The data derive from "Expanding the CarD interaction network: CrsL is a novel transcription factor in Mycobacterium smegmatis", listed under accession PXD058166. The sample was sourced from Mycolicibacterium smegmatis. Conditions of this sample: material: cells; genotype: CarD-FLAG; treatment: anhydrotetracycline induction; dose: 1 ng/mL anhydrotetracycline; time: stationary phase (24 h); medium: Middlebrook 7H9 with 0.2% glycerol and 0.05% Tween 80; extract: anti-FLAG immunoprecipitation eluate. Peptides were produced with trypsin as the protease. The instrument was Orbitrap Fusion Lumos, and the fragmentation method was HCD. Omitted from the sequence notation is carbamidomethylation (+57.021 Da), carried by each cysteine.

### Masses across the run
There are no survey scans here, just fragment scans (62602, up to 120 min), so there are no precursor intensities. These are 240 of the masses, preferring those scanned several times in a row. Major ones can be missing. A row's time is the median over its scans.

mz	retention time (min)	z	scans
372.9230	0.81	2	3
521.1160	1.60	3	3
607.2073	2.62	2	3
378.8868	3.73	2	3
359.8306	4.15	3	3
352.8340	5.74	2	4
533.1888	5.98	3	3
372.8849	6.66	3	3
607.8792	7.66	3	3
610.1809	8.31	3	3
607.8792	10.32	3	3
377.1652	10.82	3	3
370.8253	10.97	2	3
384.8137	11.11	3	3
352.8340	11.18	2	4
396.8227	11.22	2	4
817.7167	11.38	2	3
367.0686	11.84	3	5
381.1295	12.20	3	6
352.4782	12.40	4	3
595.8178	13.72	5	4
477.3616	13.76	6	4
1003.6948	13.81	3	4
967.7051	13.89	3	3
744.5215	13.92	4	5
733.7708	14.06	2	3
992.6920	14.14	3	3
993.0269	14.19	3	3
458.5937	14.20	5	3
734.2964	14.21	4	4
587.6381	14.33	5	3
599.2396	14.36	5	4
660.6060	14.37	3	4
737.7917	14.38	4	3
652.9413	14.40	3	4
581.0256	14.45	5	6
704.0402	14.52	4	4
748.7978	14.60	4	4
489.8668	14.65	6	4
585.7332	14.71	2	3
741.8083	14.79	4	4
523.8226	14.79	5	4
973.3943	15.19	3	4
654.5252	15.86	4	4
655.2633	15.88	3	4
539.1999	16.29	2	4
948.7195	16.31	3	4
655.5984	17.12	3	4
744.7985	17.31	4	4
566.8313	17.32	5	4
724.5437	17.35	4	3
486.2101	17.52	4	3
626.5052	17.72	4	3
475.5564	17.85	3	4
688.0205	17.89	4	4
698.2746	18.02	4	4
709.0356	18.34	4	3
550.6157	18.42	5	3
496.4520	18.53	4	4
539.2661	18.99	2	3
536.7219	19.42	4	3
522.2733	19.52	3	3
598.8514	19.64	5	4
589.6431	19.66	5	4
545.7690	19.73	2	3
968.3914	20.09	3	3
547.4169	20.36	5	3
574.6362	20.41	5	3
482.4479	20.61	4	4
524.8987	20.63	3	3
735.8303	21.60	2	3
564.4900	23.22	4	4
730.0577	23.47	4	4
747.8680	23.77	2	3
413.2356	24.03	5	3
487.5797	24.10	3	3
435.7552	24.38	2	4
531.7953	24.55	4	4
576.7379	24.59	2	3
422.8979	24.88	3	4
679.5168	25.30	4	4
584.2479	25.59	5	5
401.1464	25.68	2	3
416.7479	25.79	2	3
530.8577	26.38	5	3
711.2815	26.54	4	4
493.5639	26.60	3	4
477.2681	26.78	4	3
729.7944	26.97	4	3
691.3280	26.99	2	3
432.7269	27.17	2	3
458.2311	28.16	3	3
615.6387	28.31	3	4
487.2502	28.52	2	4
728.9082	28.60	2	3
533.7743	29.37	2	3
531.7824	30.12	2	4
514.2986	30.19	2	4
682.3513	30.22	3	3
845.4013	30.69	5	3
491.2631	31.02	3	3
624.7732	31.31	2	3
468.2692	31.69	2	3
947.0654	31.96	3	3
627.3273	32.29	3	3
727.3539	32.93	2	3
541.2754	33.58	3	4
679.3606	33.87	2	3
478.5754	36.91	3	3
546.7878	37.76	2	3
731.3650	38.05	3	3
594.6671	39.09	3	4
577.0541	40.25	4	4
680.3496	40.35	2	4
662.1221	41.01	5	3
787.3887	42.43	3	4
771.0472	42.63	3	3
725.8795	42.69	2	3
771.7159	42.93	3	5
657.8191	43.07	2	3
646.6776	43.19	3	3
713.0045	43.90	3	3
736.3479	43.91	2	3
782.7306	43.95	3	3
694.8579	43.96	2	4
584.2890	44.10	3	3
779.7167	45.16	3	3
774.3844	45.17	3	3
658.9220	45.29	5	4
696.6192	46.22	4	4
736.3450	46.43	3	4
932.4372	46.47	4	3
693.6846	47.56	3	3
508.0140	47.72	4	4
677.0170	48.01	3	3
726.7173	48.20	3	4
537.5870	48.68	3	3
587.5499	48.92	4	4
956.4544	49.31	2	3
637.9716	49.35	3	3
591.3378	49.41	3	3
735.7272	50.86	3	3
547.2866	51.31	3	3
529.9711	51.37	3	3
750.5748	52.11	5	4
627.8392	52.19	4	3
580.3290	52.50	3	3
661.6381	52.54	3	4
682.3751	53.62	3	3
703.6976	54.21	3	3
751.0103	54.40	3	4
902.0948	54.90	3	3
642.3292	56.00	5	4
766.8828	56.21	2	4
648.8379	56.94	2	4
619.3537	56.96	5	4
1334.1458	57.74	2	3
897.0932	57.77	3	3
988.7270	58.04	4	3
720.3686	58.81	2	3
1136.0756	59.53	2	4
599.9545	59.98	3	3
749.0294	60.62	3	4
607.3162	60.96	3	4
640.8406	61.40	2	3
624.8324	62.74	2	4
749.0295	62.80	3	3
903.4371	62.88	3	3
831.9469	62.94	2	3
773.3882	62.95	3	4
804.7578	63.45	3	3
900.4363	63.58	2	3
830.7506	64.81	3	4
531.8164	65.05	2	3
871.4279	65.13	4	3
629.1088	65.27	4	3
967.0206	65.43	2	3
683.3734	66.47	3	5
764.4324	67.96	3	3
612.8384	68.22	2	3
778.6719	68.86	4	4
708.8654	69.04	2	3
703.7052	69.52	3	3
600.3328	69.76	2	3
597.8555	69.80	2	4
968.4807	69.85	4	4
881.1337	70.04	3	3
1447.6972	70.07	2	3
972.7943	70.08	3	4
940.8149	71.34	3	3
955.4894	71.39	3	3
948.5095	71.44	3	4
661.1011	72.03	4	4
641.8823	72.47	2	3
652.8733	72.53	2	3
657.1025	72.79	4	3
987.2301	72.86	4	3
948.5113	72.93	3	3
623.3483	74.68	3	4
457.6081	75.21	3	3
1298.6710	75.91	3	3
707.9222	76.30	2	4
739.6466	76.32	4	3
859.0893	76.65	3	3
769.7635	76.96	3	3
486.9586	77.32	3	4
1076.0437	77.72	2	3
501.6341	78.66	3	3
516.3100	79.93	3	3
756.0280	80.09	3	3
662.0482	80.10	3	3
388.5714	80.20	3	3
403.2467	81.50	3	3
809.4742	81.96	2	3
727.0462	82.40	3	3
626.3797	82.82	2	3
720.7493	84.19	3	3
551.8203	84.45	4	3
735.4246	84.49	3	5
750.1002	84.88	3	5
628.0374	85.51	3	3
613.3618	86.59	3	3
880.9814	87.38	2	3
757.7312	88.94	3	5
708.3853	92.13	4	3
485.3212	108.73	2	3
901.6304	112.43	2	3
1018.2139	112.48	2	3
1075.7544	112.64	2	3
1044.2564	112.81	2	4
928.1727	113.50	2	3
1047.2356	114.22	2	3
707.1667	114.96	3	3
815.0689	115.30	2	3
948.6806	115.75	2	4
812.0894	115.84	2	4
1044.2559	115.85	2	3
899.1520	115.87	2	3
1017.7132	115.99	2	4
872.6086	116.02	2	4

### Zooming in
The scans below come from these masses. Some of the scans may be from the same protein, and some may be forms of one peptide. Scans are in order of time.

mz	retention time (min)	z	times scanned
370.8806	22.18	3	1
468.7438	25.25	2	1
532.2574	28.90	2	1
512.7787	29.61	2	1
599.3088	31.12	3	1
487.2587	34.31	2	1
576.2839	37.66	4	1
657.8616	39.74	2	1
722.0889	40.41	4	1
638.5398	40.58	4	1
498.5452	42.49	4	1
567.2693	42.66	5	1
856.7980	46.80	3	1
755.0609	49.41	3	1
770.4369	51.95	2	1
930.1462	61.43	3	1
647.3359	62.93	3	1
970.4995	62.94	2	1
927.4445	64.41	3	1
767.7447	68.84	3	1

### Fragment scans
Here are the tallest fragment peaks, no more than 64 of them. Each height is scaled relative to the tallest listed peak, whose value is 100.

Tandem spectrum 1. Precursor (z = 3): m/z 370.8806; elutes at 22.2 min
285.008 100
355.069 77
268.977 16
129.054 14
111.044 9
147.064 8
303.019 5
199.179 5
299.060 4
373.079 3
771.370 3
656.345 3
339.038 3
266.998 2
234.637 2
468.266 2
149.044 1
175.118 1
Sequence: IIIDSTHVGR - good
Source protein: Conserved exported protein (MSMEI_5632, I7G8U1)
Fragment assignments: 175.118 (y1), 199.179 (a2), 234.637 (y4^2+), 468.266 (y4), 656.345 (y6), 771.370 (y7)

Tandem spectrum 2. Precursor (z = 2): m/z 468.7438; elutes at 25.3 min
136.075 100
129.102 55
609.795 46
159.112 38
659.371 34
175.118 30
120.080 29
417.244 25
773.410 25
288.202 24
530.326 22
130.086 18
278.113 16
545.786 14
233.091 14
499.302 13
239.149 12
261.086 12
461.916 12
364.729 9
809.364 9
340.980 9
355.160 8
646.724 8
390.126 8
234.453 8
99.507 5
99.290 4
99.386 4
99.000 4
Sequence: YNEIEIR - firm
Source protein: Conserved exported protein (MSMEI_5632, I7G8U1)
Fragment assignments: 136.075 (immonium Y), 175.118 (y1), 261.086 (b2-17), 278.113 (b2), 288.202 (y2), 390.126 (b3-17), 417.244 (y3), 530.326 (y4), 659.371 (y5), 773.410 (y6)

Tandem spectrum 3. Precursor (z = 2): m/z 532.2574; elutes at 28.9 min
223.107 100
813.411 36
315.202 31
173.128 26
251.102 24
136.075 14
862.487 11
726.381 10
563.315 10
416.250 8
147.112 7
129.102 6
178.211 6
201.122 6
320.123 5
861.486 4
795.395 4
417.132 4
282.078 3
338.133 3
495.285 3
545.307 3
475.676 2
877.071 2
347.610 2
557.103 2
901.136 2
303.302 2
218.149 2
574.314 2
Sequence: SYSYFTPAK - firm
Source protein: Propane 2-monooxygenase, hydroxylase component small subunit (mimC, I7FA35)
Fragment assignments: 129.102 (y1-18), 136.075 (immonium Y), 147.112 (y1), 201.122 (y2-17), 218.149 (y2), 223.107 (a2), 251.102 (b2), 315.202 (y3), 320.123 (b3-18), 338.133 (b3), 416.250 (y4), 545.307 (y5-18), 563.315 (y5), 726.381 (y6), 795.395 (y7-18), 813.411 (y7)

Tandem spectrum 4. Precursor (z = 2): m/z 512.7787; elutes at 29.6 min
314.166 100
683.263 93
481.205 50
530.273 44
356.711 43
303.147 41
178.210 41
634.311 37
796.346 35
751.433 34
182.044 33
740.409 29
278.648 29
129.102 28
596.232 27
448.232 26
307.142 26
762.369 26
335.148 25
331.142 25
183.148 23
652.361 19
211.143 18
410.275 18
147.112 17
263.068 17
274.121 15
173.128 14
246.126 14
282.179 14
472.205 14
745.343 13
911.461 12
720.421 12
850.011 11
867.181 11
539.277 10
Sequence: ICVLTQYK - good
Source protein: Glucose-1-phosphate adenylyltransferase (glgC, A0R2E1)
Fragment assignments: 129.102 (y1-18), 147.112 (y1), 246.126 (a2), 274.121 (b2), 539.277 (y4), 652.361 (y5), 751.433 (y6), 911.461 (y7)

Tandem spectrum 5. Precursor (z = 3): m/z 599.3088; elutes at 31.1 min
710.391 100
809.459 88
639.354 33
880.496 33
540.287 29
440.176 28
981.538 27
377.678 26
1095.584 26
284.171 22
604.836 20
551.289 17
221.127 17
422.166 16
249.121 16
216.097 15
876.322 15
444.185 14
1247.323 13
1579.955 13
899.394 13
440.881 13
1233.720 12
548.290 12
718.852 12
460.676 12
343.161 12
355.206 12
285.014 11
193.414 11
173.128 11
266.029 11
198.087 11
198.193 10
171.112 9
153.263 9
Sequence: SGPTNMINTAVAVNAAHK - firm
Source protein: Propane 2-monooxygenase, hydroxylase component small subunit (mimC, I7FA35)
Fragment assignments: 171.112 (internal-AV), 198.087 (internal-TN-18), 216.097 (internal-TN), 284.171 (y2), 343.161 (b4), 355.206 (y3), 440.176 (b5-17), 540.287 (y5), 548.290 (y11^2+), 551.289 (y16^3+), 604.836 (y12^2+), 639.354 (y6), 710.391 (y7), 809.459 (y8), 880.496 (y9), 899.394 (b9-17), 981.538 (y10), 1095.584 (y11)

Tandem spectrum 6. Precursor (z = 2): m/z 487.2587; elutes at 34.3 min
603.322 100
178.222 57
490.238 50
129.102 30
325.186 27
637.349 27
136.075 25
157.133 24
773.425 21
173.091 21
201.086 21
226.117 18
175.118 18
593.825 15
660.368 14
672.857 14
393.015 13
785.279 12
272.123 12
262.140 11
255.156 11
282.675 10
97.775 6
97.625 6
Sequence: EAAVLWER - firm
Source protein: Hydrolase (MSMEI_1913, I7FA22)
Fragment assignments: 173.091 (a2), 175.118 (y1), 201.086 (b2), 272.123 (b3), 490.238 (y3), 603.322 (y4), 773.425 (y6)

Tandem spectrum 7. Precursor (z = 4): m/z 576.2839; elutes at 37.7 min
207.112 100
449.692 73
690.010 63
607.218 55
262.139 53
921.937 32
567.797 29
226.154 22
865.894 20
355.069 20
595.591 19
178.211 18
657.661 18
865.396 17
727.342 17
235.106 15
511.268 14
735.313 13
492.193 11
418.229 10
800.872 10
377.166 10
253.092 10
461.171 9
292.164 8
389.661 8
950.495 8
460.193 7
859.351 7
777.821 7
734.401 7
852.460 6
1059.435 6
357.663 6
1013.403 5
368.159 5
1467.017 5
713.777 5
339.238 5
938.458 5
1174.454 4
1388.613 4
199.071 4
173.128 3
Sequence: SFPKIEFTDSEAGAKEFPSSK - good
Source protein: Propane 2-monooxygenase, hydroxylase component small subunit (mimC, I7FA35)
Fragment assignments: 207.112 (a2), 235.106 (b2), 339.238 (internal-PKI), 418.229 (y4), 511.268 (y10^2+), 657.661 (y18^3+), 690.010 (y19^3+), 727.342 (y14^2+), 800.872 (y15^2+), 865.396 (y16^2+), 865.894 (y16^2+ iso1), 921.937 (y17^2+), 950.495 (b8)

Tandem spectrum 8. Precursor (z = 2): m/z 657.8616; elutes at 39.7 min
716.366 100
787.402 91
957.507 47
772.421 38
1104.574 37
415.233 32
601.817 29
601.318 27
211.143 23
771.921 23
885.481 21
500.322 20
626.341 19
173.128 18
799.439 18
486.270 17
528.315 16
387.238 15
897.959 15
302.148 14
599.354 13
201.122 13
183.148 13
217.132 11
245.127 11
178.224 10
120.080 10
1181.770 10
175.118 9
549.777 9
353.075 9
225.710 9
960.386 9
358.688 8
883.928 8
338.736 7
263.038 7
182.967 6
Sequence: LPFGIAPTSQGAR - firm
Source protein: Conserved exported protein (MSMEI_5632, I7G8U1)
Fragment assignments: 120.080 (immonium F), 175.118 (y1), 183.148 (a2), 211.143 (b2), 217.132 (internal-PF-28), 245.127 (internal-PF), 302.148 (internal-PFG), 358.688 (y7^2+), 387.238 (a4), 415.233 (b4), 486.270 (internal-PFGIA), 500.322 (a5), 528.315 (b5), 599.354 (b6), 601.318 (y12^2+), 601.817 (y12^2+ iso1), 716.366 (y7), 787.402 (y8), 957.507 (y10), 1104.574 (y11)

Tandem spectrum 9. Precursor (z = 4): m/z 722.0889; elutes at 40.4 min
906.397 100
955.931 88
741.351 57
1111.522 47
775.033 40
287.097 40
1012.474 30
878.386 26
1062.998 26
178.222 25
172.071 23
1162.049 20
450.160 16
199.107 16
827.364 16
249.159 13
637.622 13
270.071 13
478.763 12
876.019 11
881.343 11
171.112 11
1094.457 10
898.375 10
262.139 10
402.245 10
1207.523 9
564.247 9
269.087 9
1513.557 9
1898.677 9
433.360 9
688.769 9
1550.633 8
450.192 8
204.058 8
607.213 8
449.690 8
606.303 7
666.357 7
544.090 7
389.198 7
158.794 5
Sequence: NGDYITPTIVGTGEHDYDRDLNYTR - good
Source protein: Propane 2-monooxygenase, hydroxylase component small subunit (mimC, I7FA35)
Fragment assignments: 171.112 (internal-TP-28), 172.071 (b2), 199.107 (internal-TP), 269.087 (b3-18), 270.071 (b3-17), 287.097 (b3), 450.160 (b4), 637.622 (y16^3+), 666.357 (y5), 741.351 (y19^3+), 775.033 (y20^3+), 827.364 (y13^2+), 906.397 (y15^2+), 955.931 (y16^2+), 1012.474 (y17^2+), 1062.998 (y18^2+), 1111.522 (y19^2+), 1162.049 (y20^2+)

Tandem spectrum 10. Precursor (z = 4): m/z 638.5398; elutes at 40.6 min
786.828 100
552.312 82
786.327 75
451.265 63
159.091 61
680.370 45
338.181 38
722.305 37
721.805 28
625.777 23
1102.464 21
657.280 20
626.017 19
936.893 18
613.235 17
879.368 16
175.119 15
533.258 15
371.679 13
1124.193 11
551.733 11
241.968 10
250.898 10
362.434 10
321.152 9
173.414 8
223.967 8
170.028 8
Sequence: SSDWHAFRDPNEEWNQTIYR - firm
Source protein: Propane 2-monooxygenase, hydroxylase component small subunit (mimC, I7FA35)
Fragment assignments: 159.091 (immonium W), 175.119 (y1), 321.152 (y2-17), 338.181 (y2), 451.265 (y3), 551.733 (b9^2+), 552.312 (y4), 613.235 (b5), 657.280 (b11^2+), 680.370 (y5), 721.805 (b12^2+), 722.305 (b12^2+ iso1), 786.327 (b13^2+), 786.828 (b13^2+ iso1), 879.368 (b14^2+), 1102.464 (b9)

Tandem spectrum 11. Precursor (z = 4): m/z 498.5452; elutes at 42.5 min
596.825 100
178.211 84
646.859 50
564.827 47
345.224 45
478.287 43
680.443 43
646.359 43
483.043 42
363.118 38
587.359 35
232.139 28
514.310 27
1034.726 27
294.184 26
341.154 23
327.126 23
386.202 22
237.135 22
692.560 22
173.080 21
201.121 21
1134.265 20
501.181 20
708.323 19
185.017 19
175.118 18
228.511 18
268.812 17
Sequence: unassigned

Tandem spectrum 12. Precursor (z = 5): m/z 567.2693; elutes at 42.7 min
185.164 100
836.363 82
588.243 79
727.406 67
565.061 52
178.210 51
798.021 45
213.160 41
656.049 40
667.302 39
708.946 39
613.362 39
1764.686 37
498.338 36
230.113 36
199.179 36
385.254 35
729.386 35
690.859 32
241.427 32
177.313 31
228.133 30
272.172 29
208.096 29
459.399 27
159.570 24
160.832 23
Sequence: VLIDAIRADADDDHSDHDMGGDIIPR - good
Source protein: Glucose-1-phosphate adenylyltransferase (glgC, A0R2E1)
Fragment assignments: 185.164 (a2), 213.160 (b2), 272.172 (y2), 385.254 (y3), 498.338 (y4), 613.362 (y5), 727.406 (y7), 798.021 (y22^3+), 836.363 (y23^3+)

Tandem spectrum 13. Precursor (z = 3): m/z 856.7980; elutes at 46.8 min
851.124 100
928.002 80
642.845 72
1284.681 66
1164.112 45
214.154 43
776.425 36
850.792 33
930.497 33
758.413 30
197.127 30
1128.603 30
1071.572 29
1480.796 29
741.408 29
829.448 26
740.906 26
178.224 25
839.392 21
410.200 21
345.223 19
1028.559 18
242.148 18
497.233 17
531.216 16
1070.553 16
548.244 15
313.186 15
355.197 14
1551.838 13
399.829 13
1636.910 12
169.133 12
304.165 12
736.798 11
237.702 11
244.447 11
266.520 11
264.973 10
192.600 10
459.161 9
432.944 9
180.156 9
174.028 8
Sequence: QLANSSIGFVAPVPEKTAGAVADAVR - good
Source protein: Hydrolase (MSMEI_1913, I7FA22)
Fragment assignments: 169.133 (internal-PV-28), 197.127 (internal-PV), 214.154 (a2), 242.148 (b2), 304.165 (internal-GFV), 313.186 (b3), 345.223 (y3), 355.197 (internal-PEK), 410.200 (b4-17), 497.233 (b5-17), 642.845 (y13^2+), 740.906 (y15^2+), 741.408 (y15^2+ iso1), 758.413 (y8), 776.425 (y16^2+), 829.448 (y9), 850.792 (precursor-18^3+), 851.124 (precursor-17^3+), 928.002 (y19^2+), 930.497 (y10), 1070.553 (b11-18), 1071.572 (y22^2+), 1128.603 (y23^2+), 1164.112 (y24^2+), 1284.681 (b13), 1480.796 (y15), 1551.838 (y16)

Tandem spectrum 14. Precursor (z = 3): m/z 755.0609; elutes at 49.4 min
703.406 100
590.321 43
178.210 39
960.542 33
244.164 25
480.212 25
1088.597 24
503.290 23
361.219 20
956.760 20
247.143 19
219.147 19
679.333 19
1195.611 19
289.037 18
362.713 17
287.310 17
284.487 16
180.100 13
Sequence: FVNGGSAQESVVGAGSIISAASVR - good
Source protein: Glucose-1-phosphate adenylyltransferase (glgC, A0R2E1)
Fragment assignments: 219.147 (a2), 247.143 (b2), 361.219 (y3), 503.290 (y5), 590.321 (y6), 703.406 (y7), 960.542 (y10), 1088.597 (y12)

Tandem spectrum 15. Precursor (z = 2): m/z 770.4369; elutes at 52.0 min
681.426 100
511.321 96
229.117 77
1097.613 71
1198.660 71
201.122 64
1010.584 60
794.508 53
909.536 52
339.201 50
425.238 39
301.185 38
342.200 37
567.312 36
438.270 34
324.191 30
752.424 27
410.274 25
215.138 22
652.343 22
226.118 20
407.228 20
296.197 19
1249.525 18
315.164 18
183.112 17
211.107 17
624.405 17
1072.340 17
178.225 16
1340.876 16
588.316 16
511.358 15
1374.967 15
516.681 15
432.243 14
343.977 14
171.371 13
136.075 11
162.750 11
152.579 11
Sequence: EVLTSTDIGLPLGPK - firm
Source protein: Hydrolase (MSMEI_1913, I7FA22)
Fragment assignments: 201.122 (a2), 211.107 (b2-18), 215.138 (internal-LT), 229.117 (b2), 301.185 (y3), 324.191 (b3-18), 342.200 (b3), 425.238 (b4-18), 511.321 (y5), 624.405 (y6), 681.426 (y7), 794.508 (y8), 909.536 (y9), 1010.584 (y10), 1097.613 (y11), 1198.660 (y12)

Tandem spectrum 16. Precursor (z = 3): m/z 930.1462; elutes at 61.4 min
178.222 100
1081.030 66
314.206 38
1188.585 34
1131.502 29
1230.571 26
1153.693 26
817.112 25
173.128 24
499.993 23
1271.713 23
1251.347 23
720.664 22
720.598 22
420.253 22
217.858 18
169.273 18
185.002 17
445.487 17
Sequence: SLLVSQPGDVAAVAHLVGYDSASQFTR - tentative
Source protein: AraC-family transcriptional regulator (MSMEI_4537, I7GCM7), if the peptide is right
Fragment assignments: 173.128 (a2), 314.206 (b3), 1081.030 (y21^2+), 1131.502 (y10), 1188.585 (y23^2+), 1230.571 (y11)

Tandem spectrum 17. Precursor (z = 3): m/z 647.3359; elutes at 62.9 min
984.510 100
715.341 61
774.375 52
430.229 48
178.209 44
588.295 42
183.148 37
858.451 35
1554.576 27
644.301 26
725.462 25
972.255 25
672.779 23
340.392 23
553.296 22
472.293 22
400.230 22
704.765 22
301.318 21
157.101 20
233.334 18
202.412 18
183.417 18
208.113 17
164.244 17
Sequence: CLDAALALQPIWSAPADK - good
Source protein: Propane 2-monooxygenase, hydroxylase component small subunit (mimC, I7FA35)
Fragment assignments: 430.229 (y4), 588.295 (y6), 644.301 (b6), 715.341 (b7), 774.375 (y7), 984.510 (y9)

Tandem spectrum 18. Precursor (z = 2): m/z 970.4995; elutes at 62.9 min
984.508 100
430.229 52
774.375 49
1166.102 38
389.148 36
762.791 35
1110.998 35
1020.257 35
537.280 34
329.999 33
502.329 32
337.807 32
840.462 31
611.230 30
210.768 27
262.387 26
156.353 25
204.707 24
The same neutral mass as scan 17, in a different charge state and at about the same time. The peaks in common include that scan's y4, y7 and y9.
Sequence: CLDAALALQPIWSAPADK - tentative
Source protein: Propane 2-monooxygenase, hydroxylase component small subunit (mimC, I7FA35), if the peptide is right
Fragment assignments: 389.148 (b3), 430.229 (y4), 774.375 (y7), 984.508 (y9)

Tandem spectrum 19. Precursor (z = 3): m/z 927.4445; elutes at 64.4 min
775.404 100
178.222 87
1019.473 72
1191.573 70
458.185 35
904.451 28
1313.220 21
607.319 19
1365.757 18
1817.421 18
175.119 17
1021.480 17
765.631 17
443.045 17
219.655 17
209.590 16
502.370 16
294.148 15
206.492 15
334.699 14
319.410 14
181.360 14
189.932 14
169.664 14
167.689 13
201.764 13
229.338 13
Sequence: DSVWQHPDLLPSASDLDEPAGFIDR - good
Source protein: Hydrolase (MSMEI_1913, I7FA22)
Fragment assignments: 175.119 (y1), 458.185 (internal-PSASD), 607.319 (y5), 775.404 (y7), 904.451 (y8), 1019.473 (y9), 1191.573 (b10)

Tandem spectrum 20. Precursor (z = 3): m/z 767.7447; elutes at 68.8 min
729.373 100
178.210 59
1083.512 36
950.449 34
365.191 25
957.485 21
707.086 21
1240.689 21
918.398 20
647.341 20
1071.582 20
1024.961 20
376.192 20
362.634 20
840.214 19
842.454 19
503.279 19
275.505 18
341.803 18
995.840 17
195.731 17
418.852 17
Sequence: AKFTALLEEIDLDIPEELNK - tentative
Source protein: Propane 2-monooxygenase, hydroxylase component small subunit (mimC, I7FA35), if the peptide is right
Fragment assignments: 365.191 (y6^2+), 503.279 (y4), 729.373 (y6), 842.454 (y7), 957.485 (y8)

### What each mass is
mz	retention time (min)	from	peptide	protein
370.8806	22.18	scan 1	IIIDSTHVGR	Conserved exported protein (I7G8U1)
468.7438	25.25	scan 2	YNEIEIR	Conserved exported protein (I7G8U1)
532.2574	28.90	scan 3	SYSYFTPAK	mimC
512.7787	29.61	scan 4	ICVLTQYK	glgC
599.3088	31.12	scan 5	SGPTNMINTAVAVNAAHK	mimC
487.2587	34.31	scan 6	EAAVLWER	Hydrolase (I7FA22)
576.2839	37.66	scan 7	SFPKIEFTDSEAGAKEFPSSK	mimC
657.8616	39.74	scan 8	LPFGIAPTSQGAR	Conserved exported protein (I7G8U1)
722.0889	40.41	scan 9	NGDYITPTIVGTGEHDYDRDLNYTR	mimC
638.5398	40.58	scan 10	SSDWHAFRDPNEEWNQTIYR	mimC
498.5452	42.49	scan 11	not assigned	-
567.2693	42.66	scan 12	VLIDAIRADADDDHSDHDMGGDIIPR	glgC
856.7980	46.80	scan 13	QLANSSIGFVAPVPEKTAGAVADAVR	Hydrolase (I7FA22)
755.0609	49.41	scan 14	FVNGGSAQESVVGAGSIISAASVR	glgC
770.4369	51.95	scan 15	EVLTSTDIGLPLGPK	Hydrolase (I7FA22)
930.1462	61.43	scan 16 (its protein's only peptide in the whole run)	SLLVSQPGDVAAVAHLVGYDSASQFTR (uncertain)	AraC-family transcriptional regulator (I7GCM7), if the peptide is right (rests on one peptide)
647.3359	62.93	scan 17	CLDAALALQPIWSAPADK	mimC
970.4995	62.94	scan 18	CLDAALALQPIWSAPADK (uncertain)	mimC, if the peptide is right
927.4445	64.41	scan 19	DSVWQHPDLLPSASDLDEPAGFIDR	Hydrolase (I7FA22)
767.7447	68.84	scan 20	AKFTALLEEIDLDIPEELNK (uncertain)	mimC, if the peptide is right

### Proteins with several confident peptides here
- Scans 1, 2 and 8: 3 peptides of Conserved exported protein (MSMEI_5632, I7G8U1). These scans cover residues 72-78, 123-132 and 236-248 of its 271 residues.
- Scans 3, 5, 7, 9, 10 and 17: 6 peptides of Propane 2-monooxygenase, hydroxylase component small subunit (mimC, I7FA35). These scans cover residues 11-31, 34-42, 87-106, 164-181, 264-288 and 319-336 of its 368 residues. Scans 18 and 20 may belong here too.
- Scans 4, 12 and 14: 3 peptides of Glucose-1-phosphate adenylyltransferase (glgC, A0R2E1). These scans cover residues 56-63, 207-232 and 304-327 of its 404 residues.
- Scans 6, 13, 15 and 19: 4 peptides of Hydrolase (MSMEI_1913, I7FA22). These scans cover residues 91-116, 207-221, 392-399 and 410-434 of its 475 residues.